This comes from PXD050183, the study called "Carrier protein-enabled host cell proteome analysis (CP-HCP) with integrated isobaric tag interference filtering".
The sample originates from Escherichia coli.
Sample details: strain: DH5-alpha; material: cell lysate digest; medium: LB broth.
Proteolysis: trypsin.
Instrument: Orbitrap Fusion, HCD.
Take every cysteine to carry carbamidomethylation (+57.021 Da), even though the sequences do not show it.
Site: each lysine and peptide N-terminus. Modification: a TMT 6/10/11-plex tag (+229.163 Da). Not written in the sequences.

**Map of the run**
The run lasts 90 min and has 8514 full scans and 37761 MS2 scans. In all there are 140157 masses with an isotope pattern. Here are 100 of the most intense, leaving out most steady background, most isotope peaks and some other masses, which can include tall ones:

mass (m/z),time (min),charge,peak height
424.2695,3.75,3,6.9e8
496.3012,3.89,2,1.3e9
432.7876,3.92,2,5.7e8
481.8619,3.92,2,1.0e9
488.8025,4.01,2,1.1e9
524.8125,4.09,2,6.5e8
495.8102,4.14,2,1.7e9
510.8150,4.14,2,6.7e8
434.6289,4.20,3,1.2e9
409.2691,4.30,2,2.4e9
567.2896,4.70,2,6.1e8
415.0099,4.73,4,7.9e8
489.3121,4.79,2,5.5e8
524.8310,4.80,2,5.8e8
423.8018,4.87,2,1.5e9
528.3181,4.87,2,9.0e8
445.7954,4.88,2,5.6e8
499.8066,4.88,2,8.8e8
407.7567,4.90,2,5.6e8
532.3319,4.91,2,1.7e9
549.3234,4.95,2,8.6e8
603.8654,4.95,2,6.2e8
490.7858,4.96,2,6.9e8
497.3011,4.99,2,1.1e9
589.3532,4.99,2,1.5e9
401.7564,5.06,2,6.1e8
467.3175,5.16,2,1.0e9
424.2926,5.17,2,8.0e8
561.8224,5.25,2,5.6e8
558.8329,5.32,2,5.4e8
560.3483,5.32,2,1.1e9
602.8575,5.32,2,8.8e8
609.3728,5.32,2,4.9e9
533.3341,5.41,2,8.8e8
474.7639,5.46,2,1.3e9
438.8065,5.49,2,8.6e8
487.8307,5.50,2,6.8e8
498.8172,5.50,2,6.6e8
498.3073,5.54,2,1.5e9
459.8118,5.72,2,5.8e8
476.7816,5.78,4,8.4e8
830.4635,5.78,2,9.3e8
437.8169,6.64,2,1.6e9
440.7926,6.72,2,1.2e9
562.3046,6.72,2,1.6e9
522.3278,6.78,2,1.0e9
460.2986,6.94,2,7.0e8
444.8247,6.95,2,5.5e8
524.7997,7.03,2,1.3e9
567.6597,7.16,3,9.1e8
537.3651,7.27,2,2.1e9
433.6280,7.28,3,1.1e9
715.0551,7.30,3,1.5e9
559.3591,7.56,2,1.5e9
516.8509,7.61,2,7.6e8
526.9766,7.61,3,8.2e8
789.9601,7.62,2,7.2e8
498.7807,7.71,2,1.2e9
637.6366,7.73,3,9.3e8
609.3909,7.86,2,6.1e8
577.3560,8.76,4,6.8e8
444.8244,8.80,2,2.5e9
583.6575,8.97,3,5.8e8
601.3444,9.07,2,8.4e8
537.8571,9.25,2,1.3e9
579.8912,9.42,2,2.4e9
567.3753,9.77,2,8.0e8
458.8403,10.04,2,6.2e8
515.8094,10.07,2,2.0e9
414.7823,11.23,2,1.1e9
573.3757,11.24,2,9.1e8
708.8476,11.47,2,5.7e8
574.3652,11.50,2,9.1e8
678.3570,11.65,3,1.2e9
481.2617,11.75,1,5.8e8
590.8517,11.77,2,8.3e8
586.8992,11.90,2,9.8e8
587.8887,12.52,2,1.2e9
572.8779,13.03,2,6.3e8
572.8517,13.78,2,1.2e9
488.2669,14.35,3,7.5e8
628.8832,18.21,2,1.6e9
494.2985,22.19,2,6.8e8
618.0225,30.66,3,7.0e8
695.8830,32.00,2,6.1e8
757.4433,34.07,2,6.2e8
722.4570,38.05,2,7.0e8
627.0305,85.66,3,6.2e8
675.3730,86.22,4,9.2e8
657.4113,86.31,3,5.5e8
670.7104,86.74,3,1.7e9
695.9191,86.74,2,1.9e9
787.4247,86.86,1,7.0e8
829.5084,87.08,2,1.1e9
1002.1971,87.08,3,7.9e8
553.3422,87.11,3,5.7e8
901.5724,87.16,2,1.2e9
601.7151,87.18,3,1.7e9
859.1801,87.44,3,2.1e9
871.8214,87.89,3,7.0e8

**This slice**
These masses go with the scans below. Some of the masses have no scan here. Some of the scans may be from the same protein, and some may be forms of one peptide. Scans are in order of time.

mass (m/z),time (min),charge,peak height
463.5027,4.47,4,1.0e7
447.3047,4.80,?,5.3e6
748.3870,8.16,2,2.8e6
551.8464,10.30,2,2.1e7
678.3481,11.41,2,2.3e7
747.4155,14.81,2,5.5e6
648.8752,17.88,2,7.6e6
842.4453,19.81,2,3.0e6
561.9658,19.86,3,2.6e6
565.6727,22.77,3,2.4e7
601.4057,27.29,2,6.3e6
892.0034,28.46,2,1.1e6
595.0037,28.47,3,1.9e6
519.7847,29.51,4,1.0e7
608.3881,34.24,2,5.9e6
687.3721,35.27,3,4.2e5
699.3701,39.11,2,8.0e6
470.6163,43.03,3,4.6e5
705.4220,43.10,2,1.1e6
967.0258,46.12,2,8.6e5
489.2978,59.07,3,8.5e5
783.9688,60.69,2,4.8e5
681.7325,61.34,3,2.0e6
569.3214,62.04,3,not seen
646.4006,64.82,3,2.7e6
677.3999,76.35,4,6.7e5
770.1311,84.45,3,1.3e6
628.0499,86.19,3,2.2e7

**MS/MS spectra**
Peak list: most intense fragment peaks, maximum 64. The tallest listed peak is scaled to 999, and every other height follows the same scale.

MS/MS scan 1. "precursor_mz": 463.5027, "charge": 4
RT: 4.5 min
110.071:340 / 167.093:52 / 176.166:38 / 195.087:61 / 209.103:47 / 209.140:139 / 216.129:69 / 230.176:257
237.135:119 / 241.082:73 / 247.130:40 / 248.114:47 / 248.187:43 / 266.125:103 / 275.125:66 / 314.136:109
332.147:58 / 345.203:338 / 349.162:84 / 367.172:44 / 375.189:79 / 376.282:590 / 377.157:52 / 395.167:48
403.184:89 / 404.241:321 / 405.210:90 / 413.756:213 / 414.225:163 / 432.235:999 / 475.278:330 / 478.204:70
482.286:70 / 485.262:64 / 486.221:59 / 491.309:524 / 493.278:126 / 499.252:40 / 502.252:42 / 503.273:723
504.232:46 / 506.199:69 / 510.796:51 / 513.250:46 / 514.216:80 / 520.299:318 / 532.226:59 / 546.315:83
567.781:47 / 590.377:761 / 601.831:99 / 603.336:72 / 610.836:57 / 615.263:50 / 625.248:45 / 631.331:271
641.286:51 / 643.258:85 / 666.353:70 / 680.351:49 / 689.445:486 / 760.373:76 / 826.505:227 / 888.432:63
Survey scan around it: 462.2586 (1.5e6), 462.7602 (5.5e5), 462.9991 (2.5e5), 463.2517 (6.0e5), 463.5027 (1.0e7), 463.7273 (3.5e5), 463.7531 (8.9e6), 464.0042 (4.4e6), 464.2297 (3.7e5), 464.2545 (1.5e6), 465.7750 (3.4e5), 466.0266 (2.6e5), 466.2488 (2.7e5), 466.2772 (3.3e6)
Annotation:
- y1 +K, 376.282
- y2 +D, 491.309
- y3 +V, 590.377
- y4 +V, 689.445
- y5 +H, 826.505
- y5++, 413.756
- y6++ +H, 482.286
- y7++ +G, 510.796
- y8++ +A, 546.315
- y9++ +E, 610.836
- b1 +D, 345.203
- b2 +S, 432.235
- b3 +A, 503.273
- b4 +Q, 631.331
- b5 +E, 760.373
- b7 +AG, 888.432
- b8++ +H, 513.250
- y9-H2O++, 601.831
- y10-NH3++, 666.353
- b2-H2O, 414.225
- b3-H2O, 485.262
- a2, 404.241
- a3, 475.278
- a4, 603.336
- internal-GH-CO, 167.093
- internal-GH, 195.087
- internal-HV-CO, 209.140
- internal-HV, 237.135
- internal-HH-CO, 247.130
- internal-AGH, 266.125
- internal-HH, 275.125
- internal-GHH, 332.147
- internal-AGHH, 403.184
- imm(H), 110.071
Best hit: DSAQEAGHHVVDK
Certainty: very strong, 99%
Source protein: Molybdenum cofactor biosynthesis protein B (moaB, P0AF00)

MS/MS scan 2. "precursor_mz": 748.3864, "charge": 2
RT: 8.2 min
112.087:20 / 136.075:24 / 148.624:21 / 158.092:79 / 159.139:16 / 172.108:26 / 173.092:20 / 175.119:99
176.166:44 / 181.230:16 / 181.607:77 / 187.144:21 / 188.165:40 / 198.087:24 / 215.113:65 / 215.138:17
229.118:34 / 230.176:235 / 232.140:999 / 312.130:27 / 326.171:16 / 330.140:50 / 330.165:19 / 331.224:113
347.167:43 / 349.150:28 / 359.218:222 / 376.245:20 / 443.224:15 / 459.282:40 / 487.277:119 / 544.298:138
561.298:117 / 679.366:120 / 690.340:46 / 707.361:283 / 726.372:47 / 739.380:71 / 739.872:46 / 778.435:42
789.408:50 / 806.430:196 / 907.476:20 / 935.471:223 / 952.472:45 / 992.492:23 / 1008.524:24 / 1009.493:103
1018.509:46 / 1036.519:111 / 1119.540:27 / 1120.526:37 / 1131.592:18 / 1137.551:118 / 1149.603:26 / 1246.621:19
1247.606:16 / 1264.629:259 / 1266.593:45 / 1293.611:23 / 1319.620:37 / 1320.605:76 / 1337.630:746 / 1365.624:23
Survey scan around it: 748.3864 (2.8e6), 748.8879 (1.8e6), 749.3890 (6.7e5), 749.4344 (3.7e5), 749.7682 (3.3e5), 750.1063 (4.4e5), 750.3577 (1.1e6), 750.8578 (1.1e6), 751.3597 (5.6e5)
Annotation:
- y1 +R, 175.119
- y2 +G, 232.140
- y3 +D, 347.167
- y5 +TL, 561.298
- y6 +E, 690.340
- y7 +V, 789.408
- y8 +Y, 952.472
- y9 +G, 1009.493
- y10 +Q, 1137.551
- b1 +E, 359.218
- b2 +Q, 487.277
- b3 +G, 544.298
- b4 +Y, 707.361
- b5 +V, 806.430
- b6 +E, 935.471
- b7 +T, 1036.519
- b8 +L, 1149.603
- b9 +D, 1264.629
- y1-NH3, 158.092
- y2-NH3, 215.113
- y3-NH3, 330.140
- y4-NH3, 443.224
- y10-H2O, 1119.540
- y10-NH3, 1120.526
- b7-H2O, 1018.509
- b8-H2O, 1131.592
- b9-H2O, 1246.621
- b9-NH3, 1247.606
- a1, 331.224
- a2, 459.282
- a4, 679.366
- a5, 778.435
- a6, 907.476
- a7, 1008.524
- prec-H2O++, 739.380
- prec-NH3++, 739.872
- internal-TL-CO, 187.144
- internal-TL, 215.138
- internal-VE, 229.118
- internal-VET, 330.165
- internal-QGY, 349.150
- imm(R-NH3), 112.087
- imm(Y), 136.075
Best hit: EQGYVETLDGR
Certainty: very strong, 99%
Source protein: DNA polymerase I (polA, P00582)

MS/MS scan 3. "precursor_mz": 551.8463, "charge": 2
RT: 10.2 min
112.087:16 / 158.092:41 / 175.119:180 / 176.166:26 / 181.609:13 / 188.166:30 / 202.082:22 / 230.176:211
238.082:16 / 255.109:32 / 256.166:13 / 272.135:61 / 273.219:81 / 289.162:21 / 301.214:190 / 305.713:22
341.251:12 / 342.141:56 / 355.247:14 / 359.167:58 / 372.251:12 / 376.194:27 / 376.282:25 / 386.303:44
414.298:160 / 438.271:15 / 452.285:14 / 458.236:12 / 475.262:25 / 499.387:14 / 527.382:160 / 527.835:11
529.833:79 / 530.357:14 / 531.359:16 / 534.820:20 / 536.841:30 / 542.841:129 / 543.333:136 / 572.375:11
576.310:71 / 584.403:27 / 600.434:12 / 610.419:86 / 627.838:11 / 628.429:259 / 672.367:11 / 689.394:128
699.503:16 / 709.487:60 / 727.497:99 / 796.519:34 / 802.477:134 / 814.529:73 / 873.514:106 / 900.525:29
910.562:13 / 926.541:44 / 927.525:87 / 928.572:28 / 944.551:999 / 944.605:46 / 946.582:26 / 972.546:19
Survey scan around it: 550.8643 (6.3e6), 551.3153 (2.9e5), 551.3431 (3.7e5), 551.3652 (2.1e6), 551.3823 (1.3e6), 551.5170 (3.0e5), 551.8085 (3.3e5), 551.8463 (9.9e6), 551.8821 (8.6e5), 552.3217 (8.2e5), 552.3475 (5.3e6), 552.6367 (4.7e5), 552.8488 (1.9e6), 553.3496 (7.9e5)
Annotation:
- y1 +R, 175.119
- y2 +N, 289.162
- y3 +S, 376.194
- y4 +V, 475.262
- y5 +T, 576.310
- y6 +L, 689.394
- y7 +I, 802.477
- b4, 628.429
- b5 +V, 727.497
- b6 +S, 814.529
- b7 +N, 928.572
- y1-NH3, 158.092
- y2-NH3, 272.135
- y3-NH3, 359.167
- y4-NH3, 458.236
- y6-NH3, 672.367
- b4-H2O, 610.419
- b5-H2O, 709.487
- b6-H2O, 796.519
- b7-H2O, 910.562
- prec-H2O++, 542.841
- prec-NH3++, 543.333
- internal-SN, 202.082
- imm(R-NH3), 112.087
Best hit: AILTVSNR
Certainty: very strong, 99%
Source protein: Molybdenum cofactor biosynthesis protein B (moaB, P0AF00)

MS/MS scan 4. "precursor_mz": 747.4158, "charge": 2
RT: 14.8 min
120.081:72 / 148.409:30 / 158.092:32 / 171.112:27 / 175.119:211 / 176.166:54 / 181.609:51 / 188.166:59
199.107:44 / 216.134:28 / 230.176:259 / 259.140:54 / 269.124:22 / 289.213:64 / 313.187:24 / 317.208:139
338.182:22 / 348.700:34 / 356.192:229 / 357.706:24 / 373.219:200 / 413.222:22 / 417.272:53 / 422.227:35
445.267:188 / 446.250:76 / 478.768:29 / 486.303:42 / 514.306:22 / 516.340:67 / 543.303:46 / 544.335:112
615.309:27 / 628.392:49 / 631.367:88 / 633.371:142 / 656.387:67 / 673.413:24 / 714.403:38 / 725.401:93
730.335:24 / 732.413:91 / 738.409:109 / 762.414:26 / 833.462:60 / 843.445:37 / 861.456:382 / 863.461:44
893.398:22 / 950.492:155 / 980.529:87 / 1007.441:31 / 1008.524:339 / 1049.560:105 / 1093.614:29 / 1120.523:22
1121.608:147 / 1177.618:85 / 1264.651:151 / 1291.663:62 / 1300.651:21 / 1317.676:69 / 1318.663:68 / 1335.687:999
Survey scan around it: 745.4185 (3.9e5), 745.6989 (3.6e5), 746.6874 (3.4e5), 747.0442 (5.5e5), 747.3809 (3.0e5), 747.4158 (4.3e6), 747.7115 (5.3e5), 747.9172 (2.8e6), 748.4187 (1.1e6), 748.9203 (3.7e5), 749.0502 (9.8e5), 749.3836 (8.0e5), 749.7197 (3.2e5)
Annotation:
- y1 +R, 175.119
- y3 +PT, 373.219
- y4 +I, 486.303
- y5 +F, 633.371
- y6 +E, 762.414
- y7 +T, 863.461
- y8 +S, 950.492
- y9 +V, 1049.560
- y10 +Q, 1177.618
- b3 +SQV, 544.335
- b4 +S, 631.367
- b5 +T, 732.413
- b6 +E, 861.456
- b7 +F, 1008.524
- b8 +I, 1121.608
- y1-NH3, 158.092
- y2-NH3, 259.140
- y3-NH3, 356.192
- b5-H2O, 714.403
- b6-H2O, 843.445
- a3, 516.340
- a7, 980.529
- a8, 1093.614
- prec-H2O++, 738.409
- internal-PT-CO, 171.112
- internal-PT, 199.107
- imm(F), 120.081
Best hit: SQVSTEFIPTR
Certainty: very strong, 99%
Source protein: Molybdenum cofactor biosynthesis protein B (moaB, P0AF00)

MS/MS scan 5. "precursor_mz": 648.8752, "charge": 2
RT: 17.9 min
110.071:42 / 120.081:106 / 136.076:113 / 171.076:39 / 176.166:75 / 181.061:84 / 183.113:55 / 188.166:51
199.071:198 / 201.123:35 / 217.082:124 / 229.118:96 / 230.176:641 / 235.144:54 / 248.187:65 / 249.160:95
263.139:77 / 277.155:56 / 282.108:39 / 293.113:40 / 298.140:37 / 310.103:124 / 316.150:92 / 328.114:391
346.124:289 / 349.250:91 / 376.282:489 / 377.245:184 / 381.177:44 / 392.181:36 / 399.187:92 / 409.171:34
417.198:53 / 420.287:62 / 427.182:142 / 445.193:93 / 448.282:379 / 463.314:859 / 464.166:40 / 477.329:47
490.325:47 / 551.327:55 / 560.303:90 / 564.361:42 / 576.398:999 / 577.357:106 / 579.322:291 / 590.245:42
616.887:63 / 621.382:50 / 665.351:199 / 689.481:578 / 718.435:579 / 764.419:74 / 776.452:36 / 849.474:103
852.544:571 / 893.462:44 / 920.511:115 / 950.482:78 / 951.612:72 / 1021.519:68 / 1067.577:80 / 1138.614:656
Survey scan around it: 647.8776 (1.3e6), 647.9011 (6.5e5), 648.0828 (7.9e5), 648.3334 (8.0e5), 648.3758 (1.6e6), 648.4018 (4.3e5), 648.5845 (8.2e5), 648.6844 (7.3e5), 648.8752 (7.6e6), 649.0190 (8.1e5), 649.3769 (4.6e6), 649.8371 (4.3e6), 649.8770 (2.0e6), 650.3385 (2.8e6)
Annotation:
- y1 +K, 376.282
- y2 +T, 477.329
- y3 +S, 564.361
- y4 +G, 621.382
- y5 +P, 718.435
- y6 +M, 849.474
- y7 +A, 920.511
- b1 +F, 377.245
- b2 +A, 448.282
- b3 +M, 579.322
- a1, 349.250
- a2, 420.287
- a3, 551.327
- imm(F), 120.081
Best hit: FAMPGSTK
Certainty: very strong, 99%
Source protein: Molybdenum cofactor biosynthesis protein B (moaB, P0AF00)

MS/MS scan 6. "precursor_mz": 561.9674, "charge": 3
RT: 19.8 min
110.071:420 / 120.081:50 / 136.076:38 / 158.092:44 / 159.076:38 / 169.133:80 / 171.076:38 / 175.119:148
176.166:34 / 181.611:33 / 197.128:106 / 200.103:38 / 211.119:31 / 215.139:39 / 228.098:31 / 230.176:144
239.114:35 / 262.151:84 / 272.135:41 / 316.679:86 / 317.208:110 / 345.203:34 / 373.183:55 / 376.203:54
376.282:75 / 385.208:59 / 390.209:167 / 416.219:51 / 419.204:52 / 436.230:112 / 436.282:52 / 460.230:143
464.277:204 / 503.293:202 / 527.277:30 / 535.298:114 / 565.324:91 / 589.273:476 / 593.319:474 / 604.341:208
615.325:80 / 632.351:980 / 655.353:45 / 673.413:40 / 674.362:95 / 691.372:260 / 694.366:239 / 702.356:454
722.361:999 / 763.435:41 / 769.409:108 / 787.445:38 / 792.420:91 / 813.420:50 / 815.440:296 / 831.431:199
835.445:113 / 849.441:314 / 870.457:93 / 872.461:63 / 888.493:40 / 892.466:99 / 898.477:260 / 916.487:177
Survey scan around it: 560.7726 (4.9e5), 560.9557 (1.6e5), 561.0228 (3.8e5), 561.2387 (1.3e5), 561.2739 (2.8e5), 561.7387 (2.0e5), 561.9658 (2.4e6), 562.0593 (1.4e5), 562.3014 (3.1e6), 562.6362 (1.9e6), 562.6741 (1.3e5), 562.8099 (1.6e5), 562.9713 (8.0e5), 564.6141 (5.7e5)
Annotation:
- y1 +R, 175.119
- y2 +S, 262.151
- y3 +Q, 390.209
- y4 +L, 503.293
- y5 +T, 604.341
- y6 +S, 691.372
- y7 +T, 792.420
- y8 +G, 849.441
- b4, 722.361
- b5 +I, 835.445
- b6 +G, 892.466
- y1-NH3, 158.092
- y3-NH3, 373.183
- y8-H2O, 831.431
- y8-H2O++, 416.219
- internal-GT, 159.076
- internal-TL-H2O, 197.128
- internal-TL, 215.139
- imm(F), 120.081
Best hit: SFEEIGTSTLQSR
Certainty: very strong, 99%
Source protein: Molybdenum cofactor biosynthesis protein B (moaB, P0AF00)

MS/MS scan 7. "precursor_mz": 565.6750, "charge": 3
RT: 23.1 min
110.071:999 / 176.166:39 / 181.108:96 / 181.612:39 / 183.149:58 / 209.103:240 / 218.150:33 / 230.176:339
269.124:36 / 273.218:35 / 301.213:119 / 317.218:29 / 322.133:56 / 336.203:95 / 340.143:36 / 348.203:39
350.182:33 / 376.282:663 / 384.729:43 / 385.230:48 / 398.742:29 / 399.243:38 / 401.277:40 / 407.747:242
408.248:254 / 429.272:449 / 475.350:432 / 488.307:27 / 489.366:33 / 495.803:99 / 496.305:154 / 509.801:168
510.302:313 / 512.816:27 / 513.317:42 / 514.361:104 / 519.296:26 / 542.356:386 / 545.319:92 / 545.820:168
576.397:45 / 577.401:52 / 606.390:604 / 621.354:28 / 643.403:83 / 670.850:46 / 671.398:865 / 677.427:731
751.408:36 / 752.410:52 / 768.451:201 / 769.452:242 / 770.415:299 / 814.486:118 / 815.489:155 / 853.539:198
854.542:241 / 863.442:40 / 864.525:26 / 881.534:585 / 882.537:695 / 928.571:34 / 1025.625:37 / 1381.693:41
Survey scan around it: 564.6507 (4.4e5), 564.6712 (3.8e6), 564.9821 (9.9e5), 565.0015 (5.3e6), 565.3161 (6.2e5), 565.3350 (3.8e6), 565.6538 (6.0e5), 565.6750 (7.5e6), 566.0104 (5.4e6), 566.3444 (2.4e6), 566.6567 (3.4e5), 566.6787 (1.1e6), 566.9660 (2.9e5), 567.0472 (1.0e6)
Annotation:
- y1 +K, 376.282
- y2 +V, 475.350
- y3 +M, 606.390
- y4 +A, 677.427
- y5 +H, 814.486
- y5++, 407.747
- y7++ +PL, 512.816
- y8+++ +E, 385.230
- b1 +A, 301.213
- b2 +Q, 429.272
- b3 +I, 542.356
- b4 +E, 671.398
- b5 +P, 768.451
- b6 +L, 881.534
- b7++ +H, 509.801
- b8++ +A, 545.319
- a1, 273.218
- a2, 401.277
- a3, 514.361
- a4, 643.403
- a6, 853.539
- internal-HA-CO, 181.108
- internal-HA, 209.103
- imm(H), 110.071
- y5++ iso1, 408.248
Best hit: AQIEPLHAMVK
Certainty: very strong, 99%
Source protein: DNA polymerase I (polA, P00582)

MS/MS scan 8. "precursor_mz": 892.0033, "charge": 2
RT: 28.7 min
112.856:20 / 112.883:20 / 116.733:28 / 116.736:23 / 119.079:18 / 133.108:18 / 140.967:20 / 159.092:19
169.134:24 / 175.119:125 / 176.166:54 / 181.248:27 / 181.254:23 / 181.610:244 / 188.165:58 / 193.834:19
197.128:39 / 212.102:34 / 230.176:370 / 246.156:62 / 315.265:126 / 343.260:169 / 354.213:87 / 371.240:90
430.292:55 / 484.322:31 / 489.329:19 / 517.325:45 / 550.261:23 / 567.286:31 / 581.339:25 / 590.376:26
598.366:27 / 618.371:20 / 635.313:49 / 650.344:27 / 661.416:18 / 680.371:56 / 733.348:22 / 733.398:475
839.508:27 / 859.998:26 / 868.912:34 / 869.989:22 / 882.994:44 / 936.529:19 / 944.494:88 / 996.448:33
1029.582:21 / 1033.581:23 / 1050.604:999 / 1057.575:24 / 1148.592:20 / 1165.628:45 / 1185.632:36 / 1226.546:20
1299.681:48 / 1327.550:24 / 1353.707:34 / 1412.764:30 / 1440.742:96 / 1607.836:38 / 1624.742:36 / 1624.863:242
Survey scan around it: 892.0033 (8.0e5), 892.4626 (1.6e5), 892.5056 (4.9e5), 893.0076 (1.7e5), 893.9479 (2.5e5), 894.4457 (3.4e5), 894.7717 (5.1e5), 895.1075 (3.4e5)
Annotation:
- y1 +R, 175.119
- y3 +PV, 371.240
- y4 +I, 484.322
- y5 +N, 598.366
- y7 +LQ, 839.508
- y9 +PN, 1050.604
- y10 +D, 1165.628
- y12 +ST, 1353.707
- y13 +S, 1440.742
- b1 +L, 343.260
- b2 +S, 430.292
- b3 +S, 517.325
- b4 +T, 618.371
- b5 +D, 733.398
- b7 +PN, 944.494
- b8 +L, 1057.575
- b9 +Q, 1185.632
- b10 +N, 1299.681
- b11 +I, 1412.764
- y3-NH3, 354.213
- y5-NH3, 581.339
- y8-NH3, 936.529
- y9-NH3, 1033.581
- y10-NH3, 1148.592
- a1, 315.265
- a3, 489.329
- a8, 1029.582
- prec-H2O++, 882.994
- internal-PV-CO, 169.134
- internal-PV, 197.128
- internal-PN, 212.102
- internal-PNLQN, 567.286
- internal-PNLQNI, 680.371
Best hit: LSSTDPNLQNIPVR
Certainty: very strong, 99%
Source protein: DNA polymerase I (polA, P00582)

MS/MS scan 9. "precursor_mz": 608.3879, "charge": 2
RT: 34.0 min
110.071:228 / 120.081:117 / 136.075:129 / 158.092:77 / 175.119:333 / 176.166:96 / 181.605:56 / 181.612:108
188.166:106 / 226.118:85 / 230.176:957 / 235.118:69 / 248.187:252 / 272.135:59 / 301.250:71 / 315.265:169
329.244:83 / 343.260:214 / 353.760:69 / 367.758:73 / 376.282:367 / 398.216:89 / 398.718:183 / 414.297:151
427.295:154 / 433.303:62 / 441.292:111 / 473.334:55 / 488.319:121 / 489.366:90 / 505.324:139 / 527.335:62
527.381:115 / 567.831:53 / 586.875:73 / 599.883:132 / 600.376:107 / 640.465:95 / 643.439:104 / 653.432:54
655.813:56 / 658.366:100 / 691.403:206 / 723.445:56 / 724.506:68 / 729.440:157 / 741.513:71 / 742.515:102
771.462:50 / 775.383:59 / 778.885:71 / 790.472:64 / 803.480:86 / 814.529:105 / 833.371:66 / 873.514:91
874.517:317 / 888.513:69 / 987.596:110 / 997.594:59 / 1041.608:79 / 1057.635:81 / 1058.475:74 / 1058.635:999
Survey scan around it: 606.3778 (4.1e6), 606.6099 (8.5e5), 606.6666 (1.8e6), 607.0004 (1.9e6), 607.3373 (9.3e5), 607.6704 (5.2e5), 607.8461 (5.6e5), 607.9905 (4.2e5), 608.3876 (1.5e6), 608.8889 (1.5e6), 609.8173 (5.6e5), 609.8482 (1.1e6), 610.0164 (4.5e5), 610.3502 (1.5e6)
Annotation:
- y1 +R, 175.119
- y8, 873.514
- b1 +I, 343.260
- b2 +A, 414.297
- b3 +I, 527.381
- b4 +L, 640.465
- b5 +T, 741.513
- y1-NH3, 158.092
- y2-NH3, 272.135
- a1, 315.265
- prec-NH3++, 599.883
Best hit: IAILTVSNR
Certainty: very strong, 98%
Source protein: Molybdenum cofactor biosynthesis protein B (moaB, P0AF00)

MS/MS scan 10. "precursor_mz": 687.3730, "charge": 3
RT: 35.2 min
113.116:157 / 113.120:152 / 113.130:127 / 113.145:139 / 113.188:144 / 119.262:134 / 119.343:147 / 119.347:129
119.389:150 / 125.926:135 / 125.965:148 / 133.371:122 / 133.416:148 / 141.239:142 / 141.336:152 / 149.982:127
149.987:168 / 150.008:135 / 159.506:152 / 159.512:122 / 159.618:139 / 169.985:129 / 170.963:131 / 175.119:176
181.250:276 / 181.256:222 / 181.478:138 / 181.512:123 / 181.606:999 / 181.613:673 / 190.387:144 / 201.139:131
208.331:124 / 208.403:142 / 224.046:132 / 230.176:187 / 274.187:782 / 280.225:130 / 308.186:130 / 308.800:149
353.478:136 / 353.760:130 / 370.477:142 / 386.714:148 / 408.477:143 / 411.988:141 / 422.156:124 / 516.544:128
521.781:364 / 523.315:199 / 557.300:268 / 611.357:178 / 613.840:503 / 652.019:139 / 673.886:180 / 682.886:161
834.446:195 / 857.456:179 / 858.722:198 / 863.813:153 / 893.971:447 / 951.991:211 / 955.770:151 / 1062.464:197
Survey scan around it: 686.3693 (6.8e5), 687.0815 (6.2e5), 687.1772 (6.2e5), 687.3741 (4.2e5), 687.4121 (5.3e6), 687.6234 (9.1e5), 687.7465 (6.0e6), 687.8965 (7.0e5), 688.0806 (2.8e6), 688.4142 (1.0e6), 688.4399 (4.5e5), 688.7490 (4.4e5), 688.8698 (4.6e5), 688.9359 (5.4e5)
Annotation:
- y1 +R, 175.119
- y2 +V, 274.187
- y7, 834.446
- b4++, 386.714
- b7++ +AAQ, 521.781
- b8++ +A, 557.300
- b9++ +L, 613.840
- b14++, 893.971
Best hit: QREEAAQALFALNDVR
Certainty: strong, 90%
Source protein: tRNA(Met) cytidine acetyltransferase TmcA (tmcA, P76562)

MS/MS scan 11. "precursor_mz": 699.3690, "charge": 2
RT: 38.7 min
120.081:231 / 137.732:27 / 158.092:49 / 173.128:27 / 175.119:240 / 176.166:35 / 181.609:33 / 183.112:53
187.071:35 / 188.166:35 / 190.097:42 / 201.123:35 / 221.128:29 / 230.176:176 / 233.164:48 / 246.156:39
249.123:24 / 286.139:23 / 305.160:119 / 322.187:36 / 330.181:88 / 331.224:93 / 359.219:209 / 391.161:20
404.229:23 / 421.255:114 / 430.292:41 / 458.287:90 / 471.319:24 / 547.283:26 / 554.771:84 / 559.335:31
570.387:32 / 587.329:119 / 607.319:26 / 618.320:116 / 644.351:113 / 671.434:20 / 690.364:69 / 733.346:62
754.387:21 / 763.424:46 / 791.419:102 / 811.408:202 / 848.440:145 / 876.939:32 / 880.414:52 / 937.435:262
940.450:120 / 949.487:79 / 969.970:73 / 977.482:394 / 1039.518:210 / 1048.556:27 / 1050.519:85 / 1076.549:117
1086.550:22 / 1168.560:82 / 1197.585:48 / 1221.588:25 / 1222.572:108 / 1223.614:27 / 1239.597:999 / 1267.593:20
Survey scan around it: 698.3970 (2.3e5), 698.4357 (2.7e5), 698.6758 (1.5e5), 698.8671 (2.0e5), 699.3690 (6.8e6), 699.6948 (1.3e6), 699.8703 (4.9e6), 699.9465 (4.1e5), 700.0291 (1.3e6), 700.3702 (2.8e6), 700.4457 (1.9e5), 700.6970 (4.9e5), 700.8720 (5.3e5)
Annotation:
- y1 +R, 175.119
- y2 +F, 322.187
- y3 +V, 421.255
- y5 +GE, 607.319
- y6 +F, 754.387
- y7 +G, 811.408
- y8 +E, 940.450
- y9 +V, 1039.518
- b2 +EV, 458.287
- b3 +E, 587.329
- b4 +G, 644.351
- b5 +F, 791.419
- b6 +G, 848.440
- b7 +E, 977.482
- b8 +V, 1076.549
- b9 +F, 1223.614
- y1-NH3, 158.092
- y2-NH3, 305.160
- y3-NH3, 404.229
- a2, 430.292
- a3, 559.335
- a7, 949.487
- a8, 1048.556
- prec-H2O++, 690.364
- internal-EG, 187.071
- internal-VEG, 286.139
- internal-EGFG, 391.161
- imm(F), 120.081
Best hit: EVEGFGEVFR
Certainty: very strong, 99%
Source protein: Molybdenum cofactor biosynthesis protein B (moaB, P0AF00)

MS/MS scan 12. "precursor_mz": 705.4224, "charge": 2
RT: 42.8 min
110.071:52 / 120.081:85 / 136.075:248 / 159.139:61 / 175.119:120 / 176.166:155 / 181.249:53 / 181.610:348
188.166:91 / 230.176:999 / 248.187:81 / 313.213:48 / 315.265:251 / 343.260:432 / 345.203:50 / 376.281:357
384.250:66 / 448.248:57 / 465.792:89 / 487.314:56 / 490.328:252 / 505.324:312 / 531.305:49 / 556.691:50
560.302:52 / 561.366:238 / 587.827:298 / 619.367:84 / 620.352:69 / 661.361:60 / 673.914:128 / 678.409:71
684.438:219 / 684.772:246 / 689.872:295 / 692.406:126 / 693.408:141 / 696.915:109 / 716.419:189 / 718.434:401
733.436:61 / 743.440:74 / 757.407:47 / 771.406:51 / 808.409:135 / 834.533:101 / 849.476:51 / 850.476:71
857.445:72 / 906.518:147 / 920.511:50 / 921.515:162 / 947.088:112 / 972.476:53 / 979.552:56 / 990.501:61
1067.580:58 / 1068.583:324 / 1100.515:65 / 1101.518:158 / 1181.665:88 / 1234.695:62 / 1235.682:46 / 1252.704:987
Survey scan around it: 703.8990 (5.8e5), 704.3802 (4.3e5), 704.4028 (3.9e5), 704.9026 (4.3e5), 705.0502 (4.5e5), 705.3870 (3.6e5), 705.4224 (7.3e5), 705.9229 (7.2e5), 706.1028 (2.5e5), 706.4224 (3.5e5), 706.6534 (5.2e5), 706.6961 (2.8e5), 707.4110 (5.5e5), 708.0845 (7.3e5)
Against scan 5, the neutral mass is about 113.09 Da heavier. The peaks in common include scan 5's y1, y5, y6 and y7. Shifted by that mass: scan 5's b1 to 490.328 (b2 here), b2 to 561.366 (b3 here), b3 to 692.406 (b4 here).
Annotation:
- y1 +K, 376.281
- y5, 718.434
- y6 +M, 849.476
- y7 +A, 920.511
- y8 +F, 1067.580
- b1 +I, 343.260
- b2 +F, 490.328
- b3 +A, 561.366
- b4 +M, 692.406
- a1, 315.265
- prec-NH3++, 696.915
- imm(F), 120.081
Best hit: IFAMPGSTK
Certainty: very strong, 99%
Source protein: Molybdenum cofactor biosynthesis protein B (moaB, P0AF00)

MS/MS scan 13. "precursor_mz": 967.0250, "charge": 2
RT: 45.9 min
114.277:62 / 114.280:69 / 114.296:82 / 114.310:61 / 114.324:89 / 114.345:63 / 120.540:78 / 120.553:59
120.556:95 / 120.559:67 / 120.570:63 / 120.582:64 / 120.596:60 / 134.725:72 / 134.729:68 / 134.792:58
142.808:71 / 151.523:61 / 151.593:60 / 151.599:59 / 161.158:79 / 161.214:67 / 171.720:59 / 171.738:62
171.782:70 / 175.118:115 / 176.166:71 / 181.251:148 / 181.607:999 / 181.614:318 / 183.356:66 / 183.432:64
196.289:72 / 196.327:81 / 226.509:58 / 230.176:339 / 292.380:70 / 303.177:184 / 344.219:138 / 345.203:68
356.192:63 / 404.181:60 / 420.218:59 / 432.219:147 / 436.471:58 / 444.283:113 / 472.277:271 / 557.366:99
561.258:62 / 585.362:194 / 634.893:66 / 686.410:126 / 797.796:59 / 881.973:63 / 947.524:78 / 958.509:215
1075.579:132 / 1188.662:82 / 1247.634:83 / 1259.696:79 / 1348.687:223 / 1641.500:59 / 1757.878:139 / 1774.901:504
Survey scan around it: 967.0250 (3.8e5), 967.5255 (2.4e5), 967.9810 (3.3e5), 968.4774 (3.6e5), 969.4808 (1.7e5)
Annotation:
- y1 +R, 175.118
- y3 +AG, 303.177
- y4 +E, 432.219
- y5 +E, 561.258
- y11, 1247.634
- y12 +T, 1348.687
- b1 +N, 344.219
- b2 +Q, 472.277
- b3 +L, 585.362
- b4 +T, 686.410
- b6 +FN, 947.524
- b7 +Q, 1075.579
- b8 +I, 1188.662
- b9 +A, 1259.696
- a2, 444.283
- a3, 557.366
- prec-NH3++, 958.509
- internal-NQI, 356.192
Best hit: NQLTFNQIALEEAGR
Certainty: very strong, 99%
Source protein: DNA polymerase I (polA, P00582)

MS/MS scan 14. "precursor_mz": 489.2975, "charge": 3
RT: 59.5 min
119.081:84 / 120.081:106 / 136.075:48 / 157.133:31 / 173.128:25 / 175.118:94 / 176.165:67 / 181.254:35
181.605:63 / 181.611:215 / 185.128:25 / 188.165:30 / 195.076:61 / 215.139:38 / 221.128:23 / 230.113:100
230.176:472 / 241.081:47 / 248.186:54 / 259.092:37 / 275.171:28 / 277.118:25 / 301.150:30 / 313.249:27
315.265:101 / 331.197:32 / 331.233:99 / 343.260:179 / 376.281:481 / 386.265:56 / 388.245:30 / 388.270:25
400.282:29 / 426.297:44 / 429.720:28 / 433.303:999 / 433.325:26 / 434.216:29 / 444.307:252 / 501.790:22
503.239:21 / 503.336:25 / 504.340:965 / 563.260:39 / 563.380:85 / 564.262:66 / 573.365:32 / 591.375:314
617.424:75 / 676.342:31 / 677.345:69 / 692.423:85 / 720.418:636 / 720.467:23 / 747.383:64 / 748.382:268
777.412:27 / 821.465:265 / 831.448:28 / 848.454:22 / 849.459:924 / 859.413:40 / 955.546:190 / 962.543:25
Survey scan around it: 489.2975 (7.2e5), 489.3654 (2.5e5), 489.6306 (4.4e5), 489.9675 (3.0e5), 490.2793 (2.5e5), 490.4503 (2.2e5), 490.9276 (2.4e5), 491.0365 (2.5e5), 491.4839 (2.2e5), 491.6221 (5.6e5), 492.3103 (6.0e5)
Annotation:
- y1 +K, 376.281
- y2 +G, 433.303
- y3 +A, 504.340
- y4 +I, 617.424
- b1 +I, 343.260
- b2 +T, 444.307
- b3 +F, 591.375
- b4 +E, 720.418
- b5 +E, 849.459
- b6 +I, 962.543
- b2-H2O, 426.297
- b3-H2O, 573.365
- b5-H2O, 831.448
- a1, 315.265
- a3, 563.380
- a4, 692.423
- a5, 821.465
- imm(F), 120.081
Best hit: ITFEEIAGK
Certainty: very strong, 99%
Source protein: DNA polymerase I (polA, P00582)

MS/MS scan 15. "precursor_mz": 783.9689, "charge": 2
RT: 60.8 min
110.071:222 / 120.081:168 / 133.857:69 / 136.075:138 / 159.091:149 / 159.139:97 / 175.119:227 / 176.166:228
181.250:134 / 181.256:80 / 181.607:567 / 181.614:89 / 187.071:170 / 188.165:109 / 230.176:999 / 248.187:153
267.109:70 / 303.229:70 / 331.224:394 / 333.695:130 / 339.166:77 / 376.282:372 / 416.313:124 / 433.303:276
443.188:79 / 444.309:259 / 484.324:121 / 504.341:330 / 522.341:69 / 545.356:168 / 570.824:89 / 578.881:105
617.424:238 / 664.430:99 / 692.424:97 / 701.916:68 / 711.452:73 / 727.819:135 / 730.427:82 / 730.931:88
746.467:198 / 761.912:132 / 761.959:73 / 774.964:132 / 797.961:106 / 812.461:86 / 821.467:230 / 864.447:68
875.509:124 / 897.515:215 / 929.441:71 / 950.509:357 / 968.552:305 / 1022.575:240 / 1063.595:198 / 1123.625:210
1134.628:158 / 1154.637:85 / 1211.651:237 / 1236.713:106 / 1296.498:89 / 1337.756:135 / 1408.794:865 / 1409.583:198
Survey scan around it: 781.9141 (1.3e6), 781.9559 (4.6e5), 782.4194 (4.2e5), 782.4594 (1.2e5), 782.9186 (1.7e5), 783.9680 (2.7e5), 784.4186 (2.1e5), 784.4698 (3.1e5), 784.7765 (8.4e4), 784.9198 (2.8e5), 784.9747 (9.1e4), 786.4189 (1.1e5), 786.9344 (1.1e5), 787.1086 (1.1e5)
Relative to scan 14, this peptide measures about 101.05 Da heavier. Shared peaks include that scan's y1, y2, y3 and y4. Shifted by that mass: that scan's b1 to 444.309 (b2 here), b2 to 545.356 (b3 here), b3 to 692.424 (b4 here), b4 to 821.467 (b5 here), b5 to 950.509 (b6 here).
Annotation:
- y1 +K, 376.282
- y2 +G, 433.303
- y3 +A, 504.341
- y4 +I, 617.424
- y5 +E, 746.467
- y6 +E, 875.509
- y7 +F, 1022.575
- y8 +T, 1123.625
- y9 +I, 1236.713
- b1 +T, 331.224
- b2 +I, 444.309
- b3 +T, 545.356
- b4 +F, 692.424
- b5 +E, 821.467
- b6 +E, 950.509
- b7 +I, 1063.595
- b8 +A, 1134.628
- a1, 303.229
- a2, 416.313
- a4, 664.430
- prec-H2O++, 774.964
- imm(F), 120.081
Best hit: TITFEEIAGK
Certainty: very strong, 99%
Source protein: DNA polymerase I (polA, P00582)

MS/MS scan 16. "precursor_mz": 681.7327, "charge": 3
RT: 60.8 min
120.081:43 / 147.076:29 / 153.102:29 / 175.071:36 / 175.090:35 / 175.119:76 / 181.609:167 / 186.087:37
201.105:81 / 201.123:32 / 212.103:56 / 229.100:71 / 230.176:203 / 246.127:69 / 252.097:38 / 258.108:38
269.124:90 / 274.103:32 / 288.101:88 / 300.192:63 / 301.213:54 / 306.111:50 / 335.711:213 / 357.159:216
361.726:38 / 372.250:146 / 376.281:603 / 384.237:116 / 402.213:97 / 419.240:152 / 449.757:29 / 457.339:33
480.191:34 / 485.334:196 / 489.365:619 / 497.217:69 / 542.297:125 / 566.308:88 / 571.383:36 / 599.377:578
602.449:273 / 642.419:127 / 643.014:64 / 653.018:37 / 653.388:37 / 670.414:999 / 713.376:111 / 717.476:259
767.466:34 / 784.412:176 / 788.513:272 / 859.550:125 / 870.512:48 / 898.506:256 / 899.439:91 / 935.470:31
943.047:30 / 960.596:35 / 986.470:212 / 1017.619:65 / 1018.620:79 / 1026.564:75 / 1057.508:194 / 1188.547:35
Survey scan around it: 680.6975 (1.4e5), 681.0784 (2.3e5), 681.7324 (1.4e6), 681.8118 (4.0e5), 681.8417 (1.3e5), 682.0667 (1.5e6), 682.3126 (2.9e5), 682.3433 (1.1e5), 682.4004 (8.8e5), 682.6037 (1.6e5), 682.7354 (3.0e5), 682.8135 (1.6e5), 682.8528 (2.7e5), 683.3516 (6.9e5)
Annotation:
- y1 +K, 376.281
- y2 +I, 489.365
- y3 +I, 602.449
- y4 +D, 717.476
- y5 +A, 788.513
- y6 +A, 859.550
- y7 +T, 960.596
- y8 +G, 1017.619
- b1 +A, 301.213
- b2 +A, 372.250
- b3 +I, 485.334
- b4 +N, 599.377
- b5 +A, 670.414
- b6 +P, 767.466
- b7 +M, 898.506
- b8 +Q, 1026.564
- b5-NH3, 653.388
- a3, 457.339
- a4, 571.383
- a5, 642.419
- a7, 870.512
- internal-NA, 186.087
- internal-PM-CO, 201.105
- internal-PM, 229.100
- internal-AAD, 258.108
- y8 iso1, 1018.620
Best hit: AAINAPMQGTAADIIK
Certainty: very strong, 99%
Source protein: DNA polymerase I (polA, P00582)

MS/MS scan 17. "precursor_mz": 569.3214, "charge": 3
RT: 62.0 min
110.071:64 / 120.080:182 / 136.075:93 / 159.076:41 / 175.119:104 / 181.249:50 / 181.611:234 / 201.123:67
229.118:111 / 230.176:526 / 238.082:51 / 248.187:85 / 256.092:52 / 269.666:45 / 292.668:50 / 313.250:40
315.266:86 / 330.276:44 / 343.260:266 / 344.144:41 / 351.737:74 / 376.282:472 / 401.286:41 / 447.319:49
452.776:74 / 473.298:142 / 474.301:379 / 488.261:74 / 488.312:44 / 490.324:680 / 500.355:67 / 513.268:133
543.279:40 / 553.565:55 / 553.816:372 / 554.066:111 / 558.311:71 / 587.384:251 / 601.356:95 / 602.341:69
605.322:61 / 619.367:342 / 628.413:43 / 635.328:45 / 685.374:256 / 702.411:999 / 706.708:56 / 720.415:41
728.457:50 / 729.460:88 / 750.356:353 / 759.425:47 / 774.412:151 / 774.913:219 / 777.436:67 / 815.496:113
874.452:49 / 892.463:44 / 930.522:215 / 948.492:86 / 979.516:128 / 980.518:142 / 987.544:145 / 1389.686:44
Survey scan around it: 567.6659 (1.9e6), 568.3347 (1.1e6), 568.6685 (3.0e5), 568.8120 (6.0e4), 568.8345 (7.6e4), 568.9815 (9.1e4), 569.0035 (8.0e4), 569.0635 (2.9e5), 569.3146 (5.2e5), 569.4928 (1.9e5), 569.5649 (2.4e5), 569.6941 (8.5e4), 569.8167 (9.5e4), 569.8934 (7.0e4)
Annotation:
- y1 +R, 175.119
- y3 +LL, 401.286
- y4 +V, 500.355
- y5 +Q, 628.413
- y6 +T, 729.460
- b3 +EEF, 635.328
- b4 +D, 750.356
- imm(F), 120.080
Best hit: EEFDVQTQVLLR
Certainty: strong, 90%
Source protein: Ubiquinone biosynthesis accessory factor UbiK (ubiK, Q46868)

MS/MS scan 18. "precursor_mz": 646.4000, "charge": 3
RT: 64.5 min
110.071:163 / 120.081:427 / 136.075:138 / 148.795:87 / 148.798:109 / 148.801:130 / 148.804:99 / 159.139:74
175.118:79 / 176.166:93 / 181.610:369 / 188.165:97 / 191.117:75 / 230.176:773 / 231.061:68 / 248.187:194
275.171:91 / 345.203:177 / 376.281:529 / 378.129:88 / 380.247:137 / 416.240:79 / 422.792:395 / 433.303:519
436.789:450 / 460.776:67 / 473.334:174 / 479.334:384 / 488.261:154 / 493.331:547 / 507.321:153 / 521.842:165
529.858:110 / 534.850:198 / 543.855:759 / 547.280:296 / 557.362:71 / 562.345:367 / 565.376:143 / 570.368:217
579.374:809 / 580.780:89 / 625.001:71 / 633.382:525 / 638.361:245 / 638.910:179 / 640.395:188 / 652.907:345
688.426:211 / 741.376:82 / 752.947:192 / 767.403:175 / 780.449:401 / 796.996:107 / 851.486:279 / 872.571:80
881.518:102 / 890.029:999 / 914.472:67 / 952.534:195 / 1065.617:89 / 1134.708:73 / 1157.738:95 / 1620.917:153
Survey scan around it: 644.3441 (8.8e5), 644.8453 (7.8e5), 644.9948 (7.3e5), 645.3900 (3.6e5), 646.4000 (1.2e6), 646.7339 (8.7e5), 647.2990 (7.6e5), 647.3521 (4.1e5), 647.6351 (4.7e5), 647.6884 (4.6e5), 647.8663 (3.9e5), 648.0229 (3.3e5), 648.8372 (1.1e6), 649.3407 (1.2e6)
Annotation:
- y1 +K, 376.281
- y2 +G, 433.303
- y3 +E, 562.345
- y4 +A, 633.382
- y5 +F, 780.449
- y6 +A, 851.486
- y7 +T, 952.534
- y8 +L, 1065.617
- y11++ +KGL, 796.996
- b1 +D, 345.203
- b3++ +KG, 380.247
- b4 +L, 872.571
- b4++, 436.789
- b5++ +L, 493.331
- b6++ +T, 543.855
- b7 +A, 1157.738
- b7++, 579.374
- b8++ +F, 652.907
- b9++ +A, 688.426
- b10++ +E, 752.947
- b6-H2O++, 534.850
- b7-H2O++, 570.368
- prec-H2O+++, 640.395
- imm(F), 120.081
Best hit: DKGLLTAFAEGK
Certainty: very strong, 99%
Source protein: DNA polymerase I (polA, P00582)

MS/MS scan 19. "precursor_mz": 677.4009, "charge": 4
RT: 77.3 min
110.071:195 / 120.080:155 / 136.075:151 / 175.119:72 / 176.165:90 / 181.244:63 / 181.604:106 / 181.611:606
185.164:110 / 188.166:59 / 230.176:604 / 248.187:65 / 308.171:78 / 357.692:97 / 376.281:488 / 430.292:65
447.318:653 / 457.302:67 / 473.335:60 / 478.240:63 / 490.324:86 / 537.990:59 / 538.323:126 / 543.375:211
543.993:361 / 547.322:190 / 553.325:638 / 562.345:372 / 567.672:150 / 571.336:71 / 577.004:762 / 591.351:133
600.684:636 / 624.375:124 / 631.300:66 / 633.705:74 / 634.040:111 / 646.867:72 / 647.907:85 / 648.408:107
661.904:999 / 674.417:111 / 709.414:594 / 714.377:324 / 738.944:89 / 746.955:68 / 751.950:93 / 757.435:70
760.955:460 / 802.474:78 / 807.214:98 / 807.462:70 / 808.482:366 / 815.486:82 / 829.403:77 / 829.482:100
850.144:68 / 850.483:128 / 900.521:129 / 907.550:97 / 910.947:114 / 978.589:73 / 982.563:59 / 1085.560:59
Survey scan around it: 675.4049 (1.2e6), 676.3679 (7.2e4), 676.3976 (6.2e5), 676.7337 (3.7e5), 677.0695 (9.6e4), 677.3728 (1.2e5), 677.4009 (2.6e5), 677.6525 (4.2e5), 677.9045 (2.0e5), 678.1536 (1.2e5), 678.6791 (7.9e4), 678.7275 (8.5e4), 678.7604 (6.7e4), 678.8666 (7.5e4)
Annotation:
- y1 +K, 376.281
- y2 +A, 447.318
- y3 +D, 562.345
- y4 +F, 709.414
- y5 +V, 808.482
- y6 +V, 907.550
- y7 +A, 978.589
- b2 +SL, 430.292
- b3 +I, 543.375
- b4 +M, 674.417
- b5 +Q, 802.474
- b7++ +YK, 661.904
- b9++ +PT, 760.955
- b10++ +H, 829.482
- b10+++, 553.325
- b11+++ +A, 577.004
- b12++ +A, 900.521
- b12+++, 600.684
- b13+++ +V, 633.705
- b9-H2O++, 751.950
- imm(H), 110.071
- imm(F), 120.080
- imm(Y), 136.075
- b13+++ iso1, 634.040
Best hit: SLIMQYKPTHAAVVFDAK
Certainty: very strong, 99%
Source protein: DNA polymerase I (polA, P00582)

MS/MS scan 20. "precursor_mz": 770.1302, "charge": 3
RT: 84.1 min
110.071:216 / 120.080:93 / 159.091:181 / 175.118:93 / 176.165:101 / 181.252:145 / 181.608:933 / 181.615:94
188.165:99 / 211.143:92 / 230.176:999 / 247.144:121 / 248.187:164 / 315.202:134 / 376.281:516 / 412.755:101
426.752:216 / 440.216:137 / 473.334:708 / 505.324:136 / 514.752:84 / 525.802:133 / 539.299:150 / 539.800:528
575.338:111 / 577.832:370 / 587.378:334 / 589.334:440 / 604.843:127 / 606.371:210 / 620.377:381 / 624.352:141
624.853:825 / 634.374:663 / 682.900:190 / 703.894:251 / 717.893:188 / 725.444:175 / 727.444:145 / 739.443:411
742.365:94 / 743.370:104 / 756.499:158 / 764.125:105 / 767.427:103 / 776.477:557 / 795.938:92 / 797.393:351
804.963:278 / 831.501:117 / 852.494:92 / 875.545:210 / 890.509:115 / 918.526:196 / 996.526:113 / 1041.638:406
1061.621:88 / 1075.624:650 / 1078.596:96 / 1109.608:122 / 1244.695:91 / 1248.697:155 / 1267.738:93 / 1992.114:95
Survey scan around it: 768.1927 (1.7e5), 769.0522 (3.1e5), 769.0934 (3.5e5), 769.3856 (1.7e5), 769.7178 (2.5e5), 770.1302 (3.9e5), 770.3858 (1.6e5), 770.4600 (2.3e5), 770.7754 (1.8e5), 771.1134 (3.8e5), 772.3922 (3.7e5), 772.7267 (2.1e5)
Annotation:
- y1 +K, 376.281
- y2 +P, 473.334
- y3 +N, 587.378
- y5 +MI, 831.501
- y7 +PL, 1041.638
- y9++ +KL, 756.499
- b5, 797.393
- b6++ +K, 577.832
- b7 +L, 1267.738
- b7++, 634.374
- b8++ +P, 682.900
- b9++ +L, 739.443
- b10++ +M, 804.963
- b12++ +IN, 918.526
- b11-H2O++, 852.494
- prec-H2O+++, 764.125
Best hit: STYTDKLPLMINPK
Certainty: very strong, 99%
Source protein: DNA polymerase I (polA, P00582)

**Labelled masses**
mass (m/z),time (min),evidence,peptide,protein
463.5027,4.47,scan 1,DSAQEAGHHVVDK,moaB
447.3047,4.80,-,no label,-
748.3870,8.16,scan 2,EQGYVETLDGR,polA
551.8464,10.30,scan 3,AILTVSNR,moaB
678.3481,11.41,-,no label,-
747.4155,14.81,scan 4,SQVSTEFIPTR,moaB
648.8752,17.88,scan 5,FAMPGSTK,moaB
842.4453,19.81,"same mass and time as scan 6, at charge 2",SFEEIGTSTLQSR,moaB
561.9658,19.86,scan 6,SFEEIGTSTLQSR,moaB
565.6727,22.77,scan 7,AQIEPLHAMVK,polA
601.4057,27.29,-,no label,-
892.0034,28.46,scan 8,LSSTDPNLQNIPVR,polA
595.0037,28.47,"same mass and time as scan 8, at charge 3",LSSTDPNLQNIPVR,polA
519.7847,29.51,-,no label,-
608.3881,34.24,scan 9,IAILTVSNR,moaB
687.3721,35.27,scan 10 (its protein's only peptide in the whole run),QREEAAQALFALNDVR,tmcA (rests on one peptide)
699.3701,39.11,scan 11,EVEGFGEVFR,moaB
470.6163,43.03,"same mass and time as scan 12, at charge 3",IFAMPGSTK,moaB
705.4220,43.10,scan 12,IFAMPGSTK,moaB
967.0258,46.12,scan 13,NQLTFNQIALEEAGR,polA
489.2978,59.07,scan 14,ITFEEIAGK,polA
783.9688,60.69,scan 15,TITFEEIAGK,polA
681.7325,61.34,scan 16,AAINAPMQGTAADIIK,polA
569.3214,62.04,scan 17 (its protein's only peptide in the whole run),EEFDVQTQVLLR,ubiK (rests on one peptide)
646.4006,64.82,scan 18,DKGLLTAFAEGK,polA
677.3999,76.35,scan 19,SLIMQYKPTHAAVVFDAK,polA
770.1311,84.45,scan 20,STYTDKLPLMINPK,polA
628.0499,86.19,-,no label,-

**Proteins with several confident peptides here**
- Scans 1, 3, 4, 5, 6, 9, 11 and 12: 8 peptides of Molybdenum cofactor biosynthesis protein B (moaB, P0AF00). These scans cover residues 2-21, 35-47, 98-107, 110-122 and 133-141 of its 170 residues.
- Scans 2, 7, 8, 13, 14, 15, 16, 18, 19 and 20: 10 peptides of DNA polymerase I (polA, P00582). These scans cover residues 48-65, 90-100, 470-479, 482-496, 638-651, 669-682, 720-731, 811-821 and 842-857 of its 928 residues.